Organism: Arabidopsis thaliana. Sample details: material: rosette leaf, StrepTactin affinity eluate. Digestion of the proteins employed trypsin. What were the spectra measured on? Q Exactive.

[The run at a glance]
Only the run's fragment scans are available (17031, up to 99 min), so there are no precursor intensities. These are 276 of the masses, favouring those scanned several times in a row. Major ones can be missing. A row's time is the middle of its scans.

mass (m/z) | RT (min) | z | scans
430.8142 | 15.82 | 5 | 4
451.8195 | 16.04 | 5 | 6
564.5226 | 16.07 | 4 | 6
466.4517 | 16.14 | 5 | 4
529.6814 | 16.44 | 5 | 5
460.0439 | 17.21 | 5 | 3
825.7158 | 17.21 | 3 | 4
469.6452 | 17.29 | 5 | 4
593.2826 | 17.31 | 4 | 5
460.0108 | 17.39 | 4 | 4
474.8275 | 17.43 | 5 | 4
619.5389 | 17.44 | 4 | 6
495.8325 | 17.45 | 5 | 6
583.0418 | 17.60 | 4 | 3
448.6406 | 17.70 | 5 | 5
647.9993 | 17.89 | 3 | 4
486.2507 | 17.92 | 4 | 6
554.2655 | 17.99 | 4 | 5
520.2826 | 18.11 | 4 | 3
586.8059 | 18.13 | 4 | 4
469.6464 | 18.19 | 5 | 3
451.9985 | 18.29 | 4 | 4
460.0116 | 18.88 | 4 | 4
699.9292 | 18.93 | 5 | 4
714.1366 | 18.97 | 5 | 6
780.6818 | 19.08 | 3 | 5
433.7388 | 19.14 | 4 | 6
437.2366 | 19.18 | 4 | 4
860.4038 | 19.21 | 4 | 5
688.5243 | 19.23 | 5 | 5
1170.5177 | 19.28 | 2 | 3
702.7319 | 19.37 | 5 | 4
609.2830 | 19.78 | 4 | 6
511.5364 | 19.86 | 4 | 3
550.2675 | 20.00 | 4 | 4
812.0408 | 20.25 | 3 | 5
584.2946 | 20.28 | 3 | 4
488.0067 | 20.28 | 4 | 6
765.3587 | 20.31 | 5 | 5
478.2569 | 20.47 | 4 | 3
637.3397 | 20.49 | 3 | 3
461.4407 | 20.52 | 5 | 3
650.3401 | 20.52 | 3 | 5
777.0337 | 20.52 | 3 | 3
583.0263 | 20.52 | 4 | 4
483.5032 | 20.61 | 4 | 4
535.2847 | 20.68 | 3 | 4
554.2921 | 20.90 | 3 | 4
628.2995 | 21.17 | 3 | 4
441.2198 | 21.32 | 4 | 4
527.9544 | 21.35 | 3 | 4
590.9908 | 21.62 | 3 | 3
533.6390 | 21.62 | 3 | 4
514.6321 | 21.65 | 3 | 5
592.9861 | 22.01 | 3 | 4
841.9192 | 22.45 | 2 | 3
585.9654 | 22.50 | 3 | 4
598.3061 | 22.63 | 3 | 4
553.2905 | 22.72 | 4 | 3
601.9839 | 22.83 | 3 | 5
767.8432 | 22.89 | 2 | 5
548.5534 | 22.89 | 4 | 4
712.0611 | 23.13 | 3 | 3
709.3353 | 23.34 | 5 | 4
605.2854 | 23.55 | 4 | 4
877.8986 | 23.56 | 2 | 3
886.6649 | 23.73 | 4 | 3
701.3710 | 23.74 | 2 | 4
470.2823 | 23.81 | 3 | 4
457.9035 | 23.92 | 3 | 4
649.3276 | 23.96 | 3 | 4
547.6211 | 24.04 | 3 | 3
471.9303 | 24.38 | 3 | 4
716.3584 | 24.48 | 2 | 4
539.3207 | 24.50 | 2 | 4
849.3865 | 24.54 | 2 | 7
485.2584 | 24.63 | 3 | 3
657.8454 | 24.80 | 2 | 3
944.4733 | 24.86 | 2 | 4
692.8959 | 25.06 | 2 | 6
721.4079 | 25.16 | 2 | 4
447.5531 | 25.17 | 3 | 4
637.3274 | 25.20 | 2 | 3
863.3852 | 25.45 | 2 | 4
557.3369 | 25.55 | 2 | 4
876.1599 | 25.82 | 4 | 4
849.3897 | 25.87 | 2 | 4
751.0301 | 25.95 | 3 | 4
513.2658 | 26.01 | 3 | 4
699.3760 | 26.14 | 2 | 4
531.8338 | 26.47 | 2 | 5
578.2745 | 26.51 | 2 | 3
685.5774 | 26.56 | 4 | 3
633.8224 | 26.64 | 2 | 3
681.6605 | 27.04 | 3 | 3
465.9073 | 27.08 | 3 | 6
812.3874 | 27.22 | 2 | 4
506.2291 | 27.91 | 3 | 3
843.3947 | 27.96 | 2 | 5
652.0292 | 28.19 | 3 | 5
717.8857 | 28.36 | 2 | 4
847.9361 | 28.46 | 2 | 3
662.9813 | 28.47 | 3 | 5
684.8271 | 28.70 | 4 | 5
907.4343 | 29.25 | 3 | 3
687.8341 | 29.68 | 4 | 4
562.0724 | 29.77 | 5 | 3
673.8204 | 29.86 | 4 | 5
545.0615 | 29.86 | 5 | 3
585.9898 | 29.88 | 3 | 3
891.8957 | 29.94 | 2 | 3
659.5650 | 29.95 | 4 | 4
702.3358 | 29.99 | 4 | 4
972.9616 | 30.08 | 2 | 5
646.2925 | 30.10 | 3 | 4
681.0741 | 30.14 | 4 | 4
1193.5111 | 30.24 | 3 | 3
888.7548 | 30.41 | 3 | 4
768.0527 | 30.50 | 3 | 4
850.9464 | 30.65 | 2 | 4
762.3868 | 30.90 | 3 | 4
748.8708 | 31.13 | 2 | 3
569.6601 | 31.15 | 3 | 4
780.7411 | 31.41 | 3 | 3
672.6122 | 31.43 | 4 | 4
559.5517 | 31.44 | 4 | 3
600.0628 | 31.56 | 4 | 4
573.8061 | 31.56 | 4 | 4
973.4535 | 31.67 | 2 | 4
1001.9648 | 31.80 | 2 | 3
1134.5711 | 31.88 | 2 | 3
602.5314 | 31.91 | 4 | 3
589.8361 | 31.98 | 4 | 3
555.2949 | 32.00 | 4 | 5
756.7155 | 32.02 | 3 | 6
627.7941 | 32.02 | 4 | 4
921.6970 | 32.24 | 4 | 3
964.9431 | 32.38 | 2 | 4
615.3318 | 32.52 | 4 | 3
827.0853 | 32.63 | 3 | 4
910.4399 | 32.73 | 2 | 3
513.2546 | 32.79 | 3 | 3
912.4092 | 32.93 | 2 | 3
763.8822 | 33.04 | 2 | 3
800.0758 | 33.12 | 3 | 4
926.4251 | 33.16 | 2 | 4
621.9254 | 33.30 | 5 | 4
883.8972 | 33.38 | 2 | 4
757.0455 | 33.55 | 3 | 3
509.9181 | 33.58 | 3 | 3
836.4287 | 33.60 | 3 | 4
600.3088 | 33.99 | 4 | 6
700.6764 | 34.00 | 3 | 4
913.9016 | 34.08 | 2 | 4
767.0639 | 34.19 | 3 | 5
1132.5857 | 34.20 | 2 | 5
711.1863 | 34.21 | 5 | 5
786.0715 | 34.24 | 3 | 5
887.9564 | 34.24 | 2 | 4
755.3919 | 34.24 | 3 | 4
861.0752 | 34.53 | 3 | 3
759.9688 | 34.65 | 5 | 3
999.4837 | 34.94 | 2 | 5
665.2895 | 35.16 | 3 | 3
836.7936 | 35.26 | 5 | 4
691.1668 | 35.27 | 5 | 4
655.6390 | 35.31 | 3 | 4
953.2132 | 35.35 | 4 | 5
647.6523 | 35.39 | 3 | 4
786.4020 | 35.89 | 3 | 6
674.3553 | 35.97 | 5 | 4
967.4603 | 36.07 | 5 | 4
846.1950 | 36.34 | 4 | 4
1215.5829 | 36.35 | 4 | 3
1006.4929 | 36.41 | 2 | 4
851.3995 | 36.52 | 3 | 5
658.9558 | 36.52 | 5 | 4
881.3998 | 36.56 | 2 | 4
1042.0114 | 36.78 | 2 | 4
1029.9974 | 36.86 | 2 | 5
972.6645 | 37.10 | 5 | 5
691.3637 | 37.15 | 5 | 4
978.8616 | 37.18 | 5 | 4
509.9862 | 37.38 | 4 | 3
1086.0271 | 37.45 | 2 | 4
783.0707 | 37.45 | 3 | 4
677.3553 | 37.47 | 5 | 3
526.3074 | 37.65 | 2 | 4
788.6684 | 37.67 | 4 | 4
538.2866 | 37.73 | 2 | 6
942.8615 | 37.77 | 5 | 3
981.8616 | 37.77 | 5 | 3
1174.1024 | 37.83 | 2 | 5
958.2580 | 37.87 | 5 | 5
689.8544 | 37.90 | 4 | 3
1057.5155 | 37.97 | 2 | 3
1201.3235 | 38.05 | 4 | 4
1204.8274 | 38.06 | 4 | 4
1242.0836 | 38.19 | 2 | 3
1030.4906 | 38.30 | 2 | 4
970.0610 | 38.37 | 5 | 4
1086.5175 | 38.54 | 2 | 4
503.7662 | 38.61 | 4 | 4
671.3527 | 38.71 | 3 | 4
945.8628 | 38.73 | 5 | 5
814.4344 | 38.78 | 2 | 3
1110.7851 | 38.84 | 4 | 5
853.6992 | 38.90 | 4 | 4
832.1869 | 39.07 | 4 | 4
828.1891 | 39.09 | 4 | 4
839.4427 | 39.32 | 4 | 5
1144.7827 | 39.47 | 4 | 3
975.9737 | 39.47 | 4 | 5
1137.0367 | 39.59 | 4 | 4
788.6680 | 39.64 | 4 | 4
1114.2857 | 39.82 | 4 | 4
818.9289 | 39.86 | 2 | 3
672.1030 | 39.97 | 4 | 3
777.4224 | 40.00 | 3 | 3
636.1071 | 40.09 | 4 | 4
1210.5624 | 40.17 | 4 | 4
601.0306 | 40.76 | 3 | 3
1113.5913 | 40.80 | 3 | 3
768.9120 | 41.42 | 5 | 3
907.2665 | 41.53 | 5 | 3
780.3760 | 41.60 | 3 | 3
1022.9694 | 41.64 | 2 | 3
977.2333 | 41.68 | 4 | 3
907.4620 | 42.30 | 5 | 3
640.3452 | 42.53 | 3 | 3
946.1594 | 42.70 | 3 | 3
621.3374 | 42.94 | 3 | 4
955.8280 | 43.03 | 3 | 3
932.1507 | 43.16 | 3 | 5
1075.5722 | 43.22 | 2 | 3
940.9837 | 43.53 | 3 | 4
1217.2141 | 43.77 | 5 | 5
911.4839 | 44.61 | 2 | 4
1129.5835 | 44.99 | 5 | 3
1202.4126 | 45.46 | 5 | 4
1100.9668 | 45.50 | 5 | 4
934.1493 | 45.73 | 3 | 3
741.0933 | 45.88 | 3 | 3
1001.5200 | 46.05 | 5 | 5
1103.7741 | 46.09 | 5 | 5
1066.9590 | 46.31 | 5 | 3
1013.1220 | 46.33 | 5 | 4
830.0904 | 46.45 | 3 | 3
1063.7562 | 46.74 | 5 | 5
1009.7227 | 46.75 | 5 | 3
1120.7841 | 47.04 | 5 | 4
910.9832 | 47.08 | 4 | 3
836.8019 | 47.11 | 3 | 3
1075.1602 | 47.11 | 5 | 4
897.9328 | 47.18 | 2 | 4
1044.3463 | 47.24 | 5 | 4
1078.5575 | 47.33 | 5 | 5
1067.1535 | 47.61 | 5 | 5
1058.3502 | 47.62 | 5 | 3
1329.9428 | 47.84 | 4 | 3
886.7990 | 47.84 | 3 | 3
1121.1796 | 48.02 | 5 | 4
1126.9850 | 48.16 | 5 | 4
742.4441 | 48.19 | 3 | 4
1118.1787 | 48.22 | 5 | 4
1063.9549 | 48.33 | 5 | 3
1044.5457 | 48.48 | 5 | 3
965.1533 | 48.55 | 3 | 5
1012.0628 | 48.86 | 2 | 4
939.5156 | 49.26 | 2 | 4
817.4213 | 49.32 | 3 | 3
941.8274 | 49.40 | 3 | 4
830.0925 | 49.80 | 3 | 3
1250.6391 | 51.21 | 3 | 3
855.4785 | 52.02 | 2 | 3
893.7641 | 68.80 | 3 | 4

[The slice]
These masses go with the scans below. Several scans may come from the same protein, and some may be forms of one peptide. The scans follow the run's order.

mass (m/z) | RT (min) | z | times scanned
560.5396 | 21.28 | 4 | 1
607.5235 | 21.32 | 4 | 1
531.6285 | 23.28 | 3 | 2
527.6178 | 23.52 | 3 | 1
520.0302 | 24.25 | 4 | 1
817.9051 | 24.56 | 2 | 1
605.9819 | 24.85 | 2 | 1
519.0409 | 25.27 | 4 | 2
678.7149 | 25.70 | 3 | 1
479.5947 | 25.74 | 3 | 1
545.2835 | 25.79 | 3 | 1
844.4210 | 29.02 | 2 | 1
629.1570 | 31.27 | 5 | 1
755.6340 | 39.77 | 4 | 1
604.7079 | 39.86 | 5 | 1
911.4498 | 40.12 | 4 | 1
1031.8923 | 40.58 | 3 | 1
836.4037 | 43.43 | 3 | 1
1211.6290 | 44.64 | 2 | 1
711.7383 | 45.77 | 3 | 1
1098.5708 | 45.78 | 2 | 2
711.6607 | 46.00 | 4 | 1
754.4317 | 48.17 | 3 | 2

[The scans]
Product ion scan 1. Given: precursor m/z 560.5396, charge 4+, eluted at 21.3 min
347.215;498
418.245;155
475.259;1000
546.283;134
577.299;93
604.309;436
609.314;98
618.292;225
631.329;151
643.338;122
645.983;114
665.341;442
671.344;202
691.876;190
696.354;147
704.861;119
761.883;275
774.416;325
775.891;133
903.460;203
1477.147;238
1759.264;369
Fragment ions: 418.245: y4, 604.309: y6 +EG, 774.416: y8 +GL, 903.460: y9 +E, 577.299: y11(2+) +HL, 691.876: y13(2+) +TK, 671.344: y18(3+), 761.883: b13(2+)
Assignment: NLQDEKETKHLEGLEGAATR (confidence 90%)
Source protein: NAD-dependent epimerase/dehydratase domain-containing protein (At5g58490, A0A178UP34)

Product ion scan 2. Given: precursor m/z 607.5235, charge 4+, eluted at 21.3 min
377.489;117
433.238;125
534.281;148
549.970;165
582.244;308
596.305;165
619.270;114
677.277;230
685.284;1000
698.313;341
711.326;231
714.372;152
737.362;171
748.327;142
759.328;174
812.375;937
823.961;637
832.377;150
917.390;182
Fragment ions: 433.238: y4, 596.305: y5 +Y, 711.326: y6 +D, 812.375: y7 +T, 685.284: b13(2+)
Assignment: GSAKEHEESNNADFVTDYTNAK (confidence 60%)
Source protein: YTH domain-containing family protein (At3g13060, A0A384LL64), if the peptide is right

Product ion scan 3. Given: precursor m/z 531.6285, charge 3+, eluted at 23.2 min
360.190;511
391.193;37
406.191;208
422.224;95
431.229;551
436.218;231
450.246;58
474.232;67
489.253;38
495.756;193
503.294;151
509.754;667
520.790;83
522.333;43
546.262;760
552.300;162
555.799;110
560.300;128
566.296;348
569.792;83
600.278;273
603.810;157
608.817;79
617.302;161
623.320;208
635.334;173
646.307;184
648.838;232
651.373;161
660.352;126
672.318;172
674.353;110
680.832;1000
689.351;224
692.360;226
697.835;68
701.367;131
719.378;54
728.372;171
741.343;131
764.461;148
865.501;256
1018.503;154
Fragment ions: 522.333: y4, 651.373: y5 +E, 764.461: y6 +I, 865.501: y7 +T, 600.278: b6, 728.372: b7 +K, 674.353: b12(2+), 660.352: y12-18(2+)
Assignment: RVGDDGKTIEYLVK (confidence 90%)
Source protein: Signal recognition particle 43 kDa protein, chloroplastic (CAO, O22265)

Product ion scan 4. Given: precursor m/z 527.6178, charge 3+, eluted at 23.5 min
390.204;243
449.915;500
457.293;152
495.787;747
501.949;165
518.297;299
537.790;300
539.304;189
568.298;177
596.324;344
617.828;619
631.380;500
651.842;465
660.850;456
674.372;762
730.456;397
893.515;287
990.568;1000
Fragment ions: 518.297: y4, 631.380: y5 +L, 730.456: y6 +V, 893.515: y7 +Y, 990.568: y8 +P, 495.787: y8(2+), 539.304: y9(2+) +S, 660.850: y12(2+) +EGG, 390.204: b3 +FIE, 596.324: b11(2+), 651.842: y12-18(2+)
Assignment: FIEGGSPYVLKNEK (confidence 99%)
Source protein: hypothetical protein (At1g52510, A0A178W824)

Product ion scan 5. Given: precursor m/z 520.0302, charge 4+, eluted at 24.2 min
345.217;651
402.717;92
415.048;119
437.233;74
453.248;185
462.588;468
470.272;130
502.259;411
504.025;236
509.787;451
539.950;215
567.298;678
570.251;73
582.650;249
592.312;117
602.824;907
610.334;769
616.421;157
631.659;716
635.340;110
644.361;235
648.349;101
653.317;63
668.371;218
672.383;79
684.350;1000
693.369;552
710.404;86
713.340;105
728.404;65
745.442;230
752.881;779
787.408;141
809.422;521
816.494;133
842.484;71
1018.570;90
Fragment ions: 402.717: y7(2+), 453.248: y8(2+) +T, 1018.570: y9 +L, 509.787: y9(2+), 567.298: y10(2+) +D, 602.824: y11(2+) +A, 684.350: y12(2+) +Y, 752.881: y13(2+) +H, 502.259: y13(3+), 809.422: y14(2+) +L, 539.950: y14(3+), 582.650: y15(3+) +K, 631.659: y16(3+) +M[Oxidation], 710.404: b6, 437.233: b7(2+) +Y, 672.383: y6-17, 787.408: y7-17, 693.369: b6-17, 504.025: prec-64(4+)
Assignment: ALM[Oxidation]KLHYADLTDASSLRR (confidence 99%)
Source protein: GDP-mannose 4,6 dehydratase 2 (MUR1, P93031)

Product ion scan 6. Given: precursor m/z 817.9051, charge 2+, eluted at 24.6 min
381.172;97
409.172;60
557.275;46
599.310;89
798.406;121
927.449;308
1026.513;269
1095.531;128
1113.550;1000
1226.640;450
Fragment ions: 599.310: y4, 798.406: y6 +QA, 927.449: y7 +E, 1026.513: y8 +V, 1113.550: y9 +S, 557.275: y9(2+), 1226.640: y10 +L, 409.172: b4, 1095.531: y9-18
Assignment: SSAYLSVEQAC[Carbamidomethyl]IHR[Methyl] (confidence 35%)
Source protein: Small ribosomal subunit protein bS1c (RPS1, Q93VC7), if the peptide is right

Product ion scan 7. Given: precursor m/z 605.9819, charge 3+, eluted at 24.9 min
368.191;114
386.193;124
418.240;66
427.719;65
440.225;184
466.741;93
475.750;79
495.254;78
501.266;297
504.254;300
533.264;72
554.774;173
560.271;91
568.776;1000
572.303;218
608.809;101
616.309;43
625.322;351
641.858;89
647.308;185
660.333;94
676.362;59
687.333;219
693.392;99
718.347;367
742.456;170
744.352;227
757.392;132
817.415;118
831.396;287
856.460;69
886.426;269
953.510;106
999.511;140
Fragment ions: 418.240: y4, 533.264: y5 +D, 647.308: y6 +N, 718.347: y7 +A, 817.415: y8 +V, 886.426: b9, 999.511: b10 +L
Assignment: KTAGNDGLELVANDSGVR (confidence 90%)
Source protein: At5g02890 (At5g02890, Q9LYZ6)

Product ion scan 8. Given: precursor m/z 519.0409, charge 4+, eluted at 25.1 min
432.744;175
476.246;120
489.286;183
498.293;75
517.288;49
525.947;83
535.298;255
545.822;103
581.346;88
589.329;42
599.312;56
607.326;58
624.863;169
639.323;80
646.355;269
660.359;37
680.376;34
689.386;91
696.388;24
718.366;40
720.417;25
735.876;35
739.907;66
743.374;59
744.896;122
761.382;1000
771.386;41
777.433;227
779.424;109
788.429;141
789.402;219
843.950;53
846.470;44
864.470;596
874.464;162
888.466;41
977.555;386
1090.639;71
Fragment ions: 535.298: y5, 720.417: y7 +GK, 777.433: y8 +G, 864.470: y9 +S, 432.744: y9(2+), 977.555: y10 +L, 489.286: y10(2+), 1090.639: y11 +I, 545.822: y11(2+), 581.346: y12(2+) +A, 624.863: y13(2+) +S, 689.386: y14(2+) +E, 739.907: y15(2+) +T, 788.429: y16(2+) +P, 525.947: y16(3+), 498.293: b5, 696.388: b7 +PT, 646.355: y6-17, 846.470: y9-18, 680.376: y14-18(2+), 779.424: y16-18(2+), 843.950: y17-18(2+)
Assignment: VIGVEPTESAILSGGKPGPHK (confidence 99%)
Source protein: Cysteine synthase, chloroplastic/chromoplastic (OASB, P47999)

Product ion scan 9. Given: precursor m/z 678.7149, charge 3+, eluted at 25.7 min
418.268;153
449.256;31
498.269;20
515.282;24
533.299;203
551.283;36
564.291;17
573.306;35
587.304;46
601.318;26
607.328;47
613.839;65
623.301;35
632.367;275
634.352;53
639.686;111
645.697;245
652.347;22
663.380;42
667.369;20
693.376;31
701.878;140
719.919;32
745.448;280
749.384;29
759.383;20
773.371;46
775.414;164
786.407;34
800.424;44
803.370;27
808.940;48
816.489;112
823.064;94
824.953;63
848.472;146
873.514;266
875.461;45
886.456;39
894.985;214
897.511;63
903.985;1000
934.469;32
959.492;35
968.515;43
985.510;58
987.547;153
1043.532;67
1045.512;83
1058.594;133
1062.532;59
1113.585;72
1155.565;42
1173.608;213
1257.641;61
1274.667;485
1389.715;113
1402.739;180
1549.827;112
Fragment ions: 418.268: y4, 533.299: y5 +D, 745.448: y7 +LV, 816.489: y8 +A, 873.514: y9 +G, 987.547: y10 +N, 1058.594: y11 +A, 1173.608: y12 +D, 587.304: y12(2+), 1274.667: y13 +T, 1402.739: y14 +K, 1549.827: y15 +F, 775.414: y15(2+), 824.953: y16(2+) +V, 875.461: y17(2+) +T, 903.985: y18(2+) +G, 632.367: b6, 701.878: b14(2+), 808.940: b16(2+) +VD, 515.282: y5-18, 1257.641: y13-17, 894.985: y18-18(2+), 601.318: b12-17(2+), 693.376: b14-17(2+), 800.424: b16-17(2+)
Assignment: VKGTVFKTDANGALVDISAK (confidence 99%)
Source protein: Small ribosomal subunit protein bS1c (RPS1, Q93VC7)

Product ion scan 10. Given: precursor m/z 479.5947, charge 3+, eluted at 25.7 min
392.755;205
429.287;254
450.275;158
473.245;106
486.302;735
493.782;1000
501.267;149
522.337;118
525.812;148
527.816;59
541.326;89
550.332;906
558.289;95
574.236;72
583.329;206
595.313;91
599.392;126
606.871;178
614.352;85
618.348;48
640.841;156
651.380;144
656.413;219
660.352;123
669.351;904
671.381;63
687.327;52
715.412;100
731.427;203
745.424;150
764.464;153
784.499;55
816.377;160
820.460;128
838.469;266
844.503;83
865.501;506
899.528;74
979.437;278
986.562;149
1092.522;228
Compared with scan 3, the neutral mass is about 156.10 Da lighter. Shared peaks include scan 3's y4, y5, y6 and y7.
Fragment ions: 522.337: y4, 651.380: y5 +E, 764.464: y6 +I, 865.501: y7 +T, 525.812: y9(2+) +GK, 583.329: y10(2+) +D, 640.841: y11(2+) +D, 669.351: y12(2+) +G, 660.352: y12-18(2+)
Assignment: VGDDGKTIEYLVK (confidence 99%)
Source protein: Signal recognition particle 43 kDa protein, chloroplastic (CAO, O22265)

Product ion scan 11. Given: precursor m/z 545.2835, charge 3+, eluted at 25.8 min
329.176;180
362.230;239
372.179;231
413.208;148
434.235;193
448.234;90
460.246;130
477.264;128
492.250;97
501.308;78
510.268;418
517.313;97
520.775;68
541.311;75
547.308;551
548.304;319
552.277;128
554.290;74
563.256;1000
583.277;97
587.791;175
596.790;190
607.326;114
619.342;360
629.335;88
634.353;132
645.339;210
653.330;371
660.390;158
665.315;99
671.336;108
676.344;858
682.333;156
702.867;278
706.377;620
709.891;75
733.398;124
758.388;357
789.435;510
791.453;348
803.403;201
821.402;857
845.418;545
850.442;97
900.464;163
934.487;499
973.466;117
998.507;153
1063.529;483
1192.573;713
Fragment ions: 477.264: y4, 548.304: y5 +A, 619.342: y6 +A, 706.377: y7 +S, 821.402: y8 +D, 934.487: y9 +L, 1063.529: y10 +E, 1192.573: y11 +E, 596.790: y11(2+), 653.330: y12(2+) +L, 702.867: y13(2+) +V, 460.246: y4-17, 758.388: y14-17(2+), 372.179: internal-LEE
Assignment: TQVLEELDSAADSKK (confidence 99%)
Source protein: YTH domain-containing family protein (At3g13060, A0A384LL64)

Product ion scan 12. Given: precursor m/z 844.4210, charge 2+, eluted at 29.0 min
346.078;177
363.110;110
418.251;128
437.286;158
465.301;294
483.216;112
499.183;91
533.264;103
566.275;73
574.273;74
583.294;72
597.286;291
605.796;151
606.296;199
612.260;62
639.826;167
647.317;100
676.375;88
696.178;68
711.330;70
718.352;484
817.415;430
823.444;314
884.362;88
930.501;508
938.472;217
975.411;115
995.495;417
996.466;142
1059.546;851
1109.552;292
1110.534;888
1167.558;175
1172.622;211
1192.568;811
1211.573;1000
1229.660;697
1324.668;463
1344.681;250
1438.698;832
Relative to scan 7, the neutral mass is about 128.10 Da lighter. The peaks in common include that scan's y5, y6, y7 and y8.
Fragment ions: 533.264: y5, 647.317: y6 +N, 718.352: y7 +A, 817.415: y8 +V, 930.501: y9 +L, 1059.546: y10 +E, 1172.622: y11 +L, 1229.660: y12 +G, 1344.681: y13 +D, 499.183: b6-17, 612.260: b7-17
Assignment: TAGNDGLELVANDSGVR (confidence 99%)
Source protein: At5g02890 (At5g02890, Q9LYZ6)

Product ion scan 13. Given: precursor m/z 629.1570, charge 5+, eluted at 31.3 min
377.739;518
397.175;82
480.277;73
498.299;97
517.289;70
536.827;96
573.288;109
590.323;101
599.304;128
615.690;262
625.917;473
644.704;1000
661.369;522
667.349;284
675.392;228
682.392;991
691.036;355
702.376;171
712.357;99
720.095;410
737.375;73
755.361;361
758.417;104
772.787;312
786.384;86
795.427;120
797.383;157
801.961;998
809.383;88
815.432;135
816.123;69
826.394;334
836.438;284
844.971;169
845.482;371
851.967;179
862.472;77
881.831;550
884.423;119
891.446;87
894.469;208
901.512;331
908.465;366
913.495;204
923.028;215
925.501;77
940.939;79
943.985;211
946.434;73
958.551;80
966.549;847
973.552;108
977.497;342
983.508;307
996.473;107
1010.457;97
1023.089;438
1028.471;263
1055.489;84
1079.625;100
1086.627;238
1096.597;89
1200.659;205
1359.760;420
Fragment ions: 675.392: y7, 845.482: y9 +GI, 973.552: y10 +Q, 1086.627: y11 +I, 801.961: y16(2+), 923.028: y19(2+) +GGK, 615.690: y19(3+), 966.549: y20(2+) +S, 644.704: y20(3+), 1023.089: y21(2+) +L, 682.392: y21(3+), 1079.625: y22(2+) +I, 720.095: y22(3+), 772.787: y24(3+) +SA, 881.831: y27(3+) +PTE, 498.299: b5, 983.508: b10, 1096.597: b11 +I, 480.277: b5-18, 894.469: b9-18, 517.289: internal-PGPHK, 599.304: internal-PTESAI
Assignment: VIGVEPTESAILSGGKPGPHKIQGIGAGFVPK as its M+1 isotope (confidence 90%)
Source protein: Cysteine synthase, chloroplastic/chromoplastic (OASB, P47999)

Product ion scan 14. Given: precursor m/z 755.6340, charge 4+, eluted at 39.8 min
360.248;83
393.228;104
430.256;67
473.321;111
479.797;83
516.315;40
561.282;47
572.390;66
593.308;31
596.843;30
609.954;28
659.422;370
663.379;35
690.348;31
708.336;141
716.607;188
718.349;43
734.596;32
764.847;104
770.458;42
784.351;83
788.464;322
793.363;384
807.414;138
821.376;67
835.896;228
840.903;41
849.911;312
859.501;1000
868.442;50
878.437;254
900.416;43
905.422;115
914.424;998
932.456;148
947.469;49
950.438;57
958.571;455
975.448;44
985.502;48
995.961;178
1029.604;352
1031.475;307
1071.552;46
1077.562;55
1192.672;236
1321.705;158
Fragment ions: 473.321: y4, 572.390: y5 +V, 659.422: y6 +S, 788.464: y7 +E, 859.501: y8 +A, 430.256: y8(2+), 958.571: y9 +V, 479.797: y9(2+), 1029.604: y10 +A, 1192.672: y11 +Y, 596.843: y11(2+), 1321.705: y12 +E, 868.442: y16(2+), 1071.552: y19(2+) +KDY, 716.607: y26(4+), 393.228: b4, 593.308: b6 +AE, 708.336: b7 +D, 807.414: b8 +V, 878.437: b9 +A, 561.282: b11(2+) +KD, 764.847: b14(2+) +YED, 793.363: b15(2+) +G, 849.911: b16(2+) +L, 914.424: b17(2+) +E, 609.954: b17(3+), 995.961: b18(2+) +Y, 1031.475: b19(2+) +A, 770.458: y7-18, 784.351: b15-18(2+), 840.903: b16-18(2+), 905.422: b17-18(2+)
Assignment: GVHVAEDVAKDYEDGLEYAVAESVIGKR (confidence 99%)
Source protein: Signal recognition particle 43 kDa protein, chloroplastic (CAO, O22265)

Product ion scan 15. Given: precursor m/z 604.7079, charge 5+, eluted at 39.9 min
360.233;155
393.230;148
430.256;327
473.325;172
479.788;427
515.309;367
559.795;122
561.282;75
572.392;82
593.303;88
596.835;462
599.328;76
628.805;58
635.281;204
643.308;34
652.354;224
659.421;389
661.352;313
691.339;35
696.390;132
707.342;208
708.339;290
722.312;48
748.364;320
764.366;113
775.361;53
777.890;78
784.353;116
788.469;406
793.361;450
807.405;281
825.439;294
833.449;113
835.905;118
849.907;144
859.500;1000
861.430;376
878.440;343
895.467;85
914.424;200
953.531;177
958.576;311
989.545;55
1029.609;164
The same neutral mass as scan 14, at another charge and at about the same time. Recurring here: scan 14's y6, y7, y8, y8(2+), y9, y9(2+), y10 and y11(2+).
Fragment ions: 360.233: y3 +GKR, 473.325: y4 +I, 572.392: y5 +V, 659.421: y6 +S, 788.469: y7 +E, 859.500: y8 +A, 430.256: y8(2+), 958.576: y9 +V, 479.788: y9(2+), 1029.609: y10 +A, 515.309: y10(2+), 596.835: y11(2+) +Y, 661.352: y12(2+) +E, 393.230: b4, 593.303: b6 +AE, 708.339: b7 +D, 807.405: b8 +V, 878.440: b9 +A, 561.282: b11(2+) +KD, 707.342: b13(2+) +YE, 793.361: b15(2+) +DG, 849.907: b16(2+) +L, 914.424: b17(2+) +E, 652.354: y12-18(2+), 784.353: b15-18(2+)
Assignment: GVHVAEDVAKDYEDGLEYAVAESVIGKR (confidence 99%)
Source protein: Signal recognition particle 43 kDa protein, chloroplastic (CAO, O22265)
Apparently also in the isolation window: ARYDEIIKEVSSYLK, 3+, precursor 605.33. Ions: 635.281: b5, 748.364: b6, 825.439: y7, 953.531: y8, 989.545: b8

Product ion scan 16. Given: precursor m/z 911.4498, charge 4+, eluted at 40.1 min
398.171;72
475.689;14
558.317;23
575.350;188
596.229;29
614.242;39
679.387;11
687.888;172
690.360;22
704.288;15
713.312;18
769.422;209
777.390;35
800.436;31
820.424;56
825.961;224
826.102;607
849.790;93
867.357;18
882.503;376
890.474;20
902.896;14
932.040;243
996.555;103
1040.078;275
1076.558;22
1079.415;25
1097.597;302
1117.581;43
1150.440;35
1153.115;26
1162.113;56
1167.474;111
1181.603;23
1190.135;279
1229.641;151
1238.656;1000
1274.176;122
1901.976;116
Fragment ions: 575.350: y4, 687.888: y11(2+), 769.422: y12(2+) +Y, 825.961: y13(2+) +L, 882.503: y14(2+) +I, 932.040: y15(2+) +V, 996.555: y16(2+) +E, 1040.078: y17(2+) +S, 1097.597: y18(2+) +D, 1190.135: y20(2+) +GQ, 1238.656: y21(2+) +P, 826.102: y21(3+), 1274.176: y22(2+) +A, 849.790: y22(3+), 1167.474: b11, 558.317: y4-17, 1153.115: y19-17(2+), 1181.603: y20-17(2+), 1229.641: y21-18(2+), 1079.415: b10-17, 1150.440: b11-17, 398.171: internal-PGQD, 614.242: internal-PGQDSE
Assignment: WNYDGSSTGQAPGQDSEVILYPQAIFKDPFRR (confidence 90%)
Source protein: Glutamine synthetase cytosolic isozyme 1-2 (GLN1-2, Q8LCE1)

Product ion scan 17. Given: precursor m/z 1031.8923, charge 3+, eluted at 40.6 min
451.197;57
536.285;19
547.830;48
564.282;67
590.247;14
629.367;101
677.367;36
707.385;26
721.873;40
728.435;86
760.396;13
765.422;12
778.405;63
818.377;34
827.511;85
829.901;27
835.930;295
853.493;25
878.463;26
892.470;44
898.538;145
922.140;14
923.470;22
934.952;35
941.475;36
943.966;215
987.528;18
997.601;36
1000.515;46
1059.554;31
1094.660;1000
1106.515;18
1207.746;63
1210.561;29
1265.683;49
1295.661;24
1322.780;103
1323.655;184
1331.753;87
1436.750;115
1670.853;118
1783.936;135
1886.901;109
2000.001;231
Fragment ions: 629.367: y7, 728.435: y8 +V, 827.511: y9 +V, 898.538: y10 +A, 997.601: y11 +V, 1094.660: y12 +P, 547.830: y12(2+), 1207.746: y13 +I, 1322.780: y14 +D, 1265.683: y24(2+), 451.197: b4, 564.282: b5 +I, 677.367: b6 +L, 778.405: b7 +T, 941.475: b8 +Y, 1295.661: b11 +KPE, 829.901: b14(2+) +SFE, 1886.901: b16 +LD, 943.966: b16(2+), 2000.001: b17 +I, 1000.515: b17(2+), 760.396: b7-18, 923.470: b8-18, 934.952: b16-18(2+), 536.285: a5, 590.247: internal-PESFE
Assignment: TDPHILTYKPESFELDIPVAVVGTGLGPK (confidence 99%)
Source protein: Chlorophyllase-1 (CLH1, O22527)

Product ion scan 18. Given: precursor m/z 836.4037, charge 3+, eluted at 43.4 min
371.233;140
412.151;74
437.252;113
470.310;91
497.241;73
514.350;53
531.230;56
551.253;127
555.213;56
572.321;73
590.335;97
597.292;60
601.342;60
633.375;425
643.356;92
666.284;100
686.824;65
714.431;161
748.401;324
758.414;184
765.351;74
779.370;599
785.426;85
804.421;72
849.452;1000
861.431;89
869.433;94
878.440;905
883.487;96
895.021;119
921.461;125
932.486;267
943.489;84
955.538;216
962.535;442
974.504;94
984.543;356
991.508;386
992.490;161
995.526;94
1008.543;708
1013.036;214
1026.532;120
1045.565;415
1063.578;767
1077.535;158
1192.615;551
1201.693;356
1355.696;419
Fragment ions: 470.310: y4, 633.375: y5 +Y, 748.401: y6 +D, 849.452: y7 +T, 962.535: y8 +L, 1063.578: y9 +T, 1192.615: y10 +E, 1355.696: y11 +Y, 921.461: b7, 992.490: b8 +A, 1045.565: y9-18
Assignment: YSQKDWLAC[Carbamidomethyl]YETLTDYVVPR (confidence 99%)
Source protein: V-type proton ATPase subunit C (VHA-C, Q9SDS7)

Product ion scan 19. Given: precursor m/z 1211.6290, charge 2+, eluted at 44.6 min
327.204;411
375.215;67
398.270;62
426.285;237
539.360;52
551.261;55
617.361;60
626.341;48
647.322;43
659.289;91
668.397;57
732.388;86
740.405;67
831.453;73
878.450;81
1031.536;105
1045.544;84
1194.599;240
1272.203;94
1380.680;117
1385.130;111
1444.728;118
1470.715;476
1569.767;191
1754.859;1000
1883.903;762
Fragment ions: 617.361: y5, 732.388: y6 +D, 831.453: y7 +V, 1031.536: y9 +AE, 1194.599: y10 +Y, 1470.715: y12 +FE, 1569.767: y13 +V, 1754.859: y15 +GQ, 1883.903: y16 +E, 327.204: b3 +VIN, 539.360: b5 +VL, 668.397: b6 +E
Assignment: VINVLEGQVFEYAEVDEIVEK (confidence 99%)
Source protein: Signal recognition particle 43 kDa protein, chloroplastic (CAO, O22265)

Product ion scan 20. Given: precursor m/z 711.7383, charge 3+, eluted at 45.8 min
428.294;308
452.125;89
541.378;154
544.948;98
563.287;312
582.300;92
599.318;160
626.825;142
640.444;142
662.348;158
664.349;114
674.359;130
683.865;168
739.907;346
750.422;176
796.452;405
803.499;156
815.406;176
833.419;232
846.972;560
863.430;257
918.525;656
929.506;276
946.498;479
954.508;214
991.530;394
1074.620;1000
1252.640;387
Fragment ions: 428.294: y4, 541.378: y5 +I, 640.444: y6 +V, 803.499: y7 +Y, 918.525: y8 +D, 1074.620: y10 +GV, 599.318: b5, 833.419: b7 +FS, 946.498: b8 +L, 582.300: b5-17, 815.406: b7-18
Assignment: NKQDLFSLLGVDYVIAPLK (confidence 99%)
Source protein: transaldolase (At1g12230, F4IC59)

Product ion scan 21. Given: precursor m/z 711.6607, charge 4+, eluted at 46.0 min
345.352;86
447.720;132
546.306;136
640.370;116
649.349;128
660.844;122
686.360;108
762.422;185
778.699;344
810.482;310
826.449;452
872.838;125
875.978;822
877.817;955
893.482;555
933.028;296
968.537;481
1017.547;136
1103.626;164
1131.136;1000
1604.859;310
Fragment ions: 649.349: y6, 893.482: y8 +PF, 826.449: y15(2+), 875.978: y16(2+) +V, 1131.136: y22(2+), 877.817: y26(3+), 640.370: b7, 810.482: b9 +GL
Assignment: VIGANKGGLVALVEGLRGFVPFSQISSK (confidence 90%)
Source protein: Small ribosomal subunit protein bS1c (RPS1, Q93VC7)

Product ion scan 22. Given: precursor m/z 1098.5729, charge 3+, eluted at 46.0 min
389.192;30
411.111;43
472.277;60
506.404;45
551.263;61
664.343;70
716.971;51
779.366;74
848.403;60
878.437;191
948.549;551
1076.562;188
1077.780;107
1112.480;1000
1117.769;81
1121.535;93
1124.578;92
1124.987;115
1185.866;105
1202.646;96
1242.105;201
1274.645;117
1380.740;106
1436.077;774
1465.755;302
Fragment ions: no ion series assigned
Assignment: unassigned

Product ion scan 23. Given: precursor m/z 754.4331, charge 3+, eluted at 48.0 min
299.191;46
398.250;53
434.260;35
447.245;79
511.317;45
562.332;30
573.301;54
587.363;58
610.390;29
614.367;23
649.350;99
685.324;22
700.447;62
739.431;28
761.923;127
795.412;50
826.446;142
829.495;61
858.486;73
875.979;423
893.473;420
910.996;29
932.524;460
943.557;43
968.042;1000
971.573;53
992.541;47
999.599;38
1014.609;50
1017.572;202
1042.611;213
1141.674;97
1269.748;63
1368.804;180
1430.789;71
Compared with scan 21, this peptide measures about 582.34 Da lighter. Shared peaks include that scan's y6, y8, y15(2+) and y16(2+).
Fragment ions: 434.260: y4, 649.350: y6 +SQ, 893.473: y8 +PF, 447.245: y8(2+), 992.541: y9 +V, 761.923: y14(2+), 826.446: y15(2+) +E, 875.979: y16(2+) +V, 932.524: y17(2+) +L, 968.042: y18(2+) +A, 1017.572: y19(2+) +V, 511.317: b6, 610.390: b7 +V, 739.431: b8 +E, 1269.748: b13, 1368.804: b14 +V, 573.301: internal-PFSQI
Assignment: GGLVALVEGLRGFVPFSQISSK (confidence 90%)
Source protein: Small ribosomal subunit protein bS1c (RPS1, Q93VC7)

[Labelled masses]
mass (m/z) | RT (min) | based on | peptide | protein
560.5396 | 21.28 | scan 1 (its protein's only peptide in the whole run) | NLQDEKETKHLEGLEGAATR | NAD-dependent epimerase/dehydratase domain-containing protein (A0A178UP34) (rests on one peptide)
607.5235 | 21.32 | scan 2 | GSAKEHEESNNADFVTDYTNAK (uncertain) | YTH domain-containing family protein (A0A384LL64), if the peptide is right
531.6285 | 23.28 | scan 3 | RVGDDGKTIEYLVK | CAO
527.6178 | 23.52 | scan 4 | FIEGGSPYVLKNEK | hypothetical protein (A0A178W824)
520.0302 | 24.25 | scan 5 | ALM[Oxidation]KLHYADLTDASSLRR | MUR1
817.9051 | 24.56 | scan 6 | SSAYLSVEQAC[Carbamidomethyl]IHR[Methyl] (only a guess) | RPS1, if the peptide is right
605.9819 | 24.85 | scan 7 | KTAGNDGLELVANDSGVR | At5g02890 (Q9LYZ6)
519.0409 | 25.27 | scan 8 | VIGVEPTESAILSGGKPGPHK | OASB
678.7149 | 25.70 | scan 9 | VKGTVFKTDANGALVDISAK | RPS1
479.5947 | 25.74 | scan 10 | VGDDGKTIEYLVK | CAO
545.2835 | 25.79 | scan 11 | TQVLEELDSAADSKK | YTH domain-containing family protein (A0A384LL64)
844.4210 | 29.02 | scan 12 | TAGNDGLELVANDSGVR | At5g02890 (Q9LYZ6)
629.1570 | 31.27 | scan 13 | VIGVEPTESAILSGGKPGPHKIQGIGAGFVPK as its M+1 isotope | OASB
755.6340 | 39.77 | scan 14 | GVHVAEDVAKDYEDGLEYAVAESVIGKR | CAO
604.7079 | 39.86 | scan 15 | GVHVAEDVAKDYEDGLEYAVAESVIGKR | CAO
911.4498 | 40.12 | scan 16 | WNYDGSSTGQAPGQDSEVILYPQAIFKDPFRR | GLN1-2
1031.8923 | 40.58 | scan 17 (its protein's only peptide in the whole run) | TDPHILTYKPESFELDIPVAVVGTGLGPK | CLH1 (rests on one peptide)
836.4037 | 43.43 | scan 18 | YSQKDWLAC[Carbamidomethyl]YETLTDYVVPR | VHA-C
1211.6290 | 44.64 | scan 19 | VINVLEGQVFEYAEVDEIVEK | CAO
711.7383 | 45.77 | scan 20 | NKQDLFSLLGVDYVIAPLK | transaldolase (F4IC59)
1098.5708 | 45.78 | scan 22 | unknown | -
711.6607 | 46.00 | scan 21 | VIGANKGGLVALVEGLRGFVPFSQISSK | RPS1
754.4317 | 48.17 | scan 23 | GGLVALVEGLRGFVPFSQISSK | RPS1

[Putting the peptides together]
- Scans 3, 10, 14, 15 and 19: 4 peptides of Signal recognition particle 43 kDa protein, chloroplastic (CAO, O22265). These scans cover residues 258-278 and 302-342 of its 373 residues.
- Scans 7 and 12: 2 peptides of At5g02890 (At5g02890, Q9LYZ6). These scans cover residues 91-108 of its 353 residues.
- Scans 8 and 13: 2 peptides of Cysteine synthase, chloroplastic/chromoplastic (OASB, P47999). These scans cover residues 272-303 of its 392 residues.
- Scans 9, 21 and 23: 3 peptides of Small ribosomal subunit protein bS1c (RPS1, Q93VC7). These scans cover residues 102-121 and 194-221 of its 416 residues. Scan 6 may belong here too.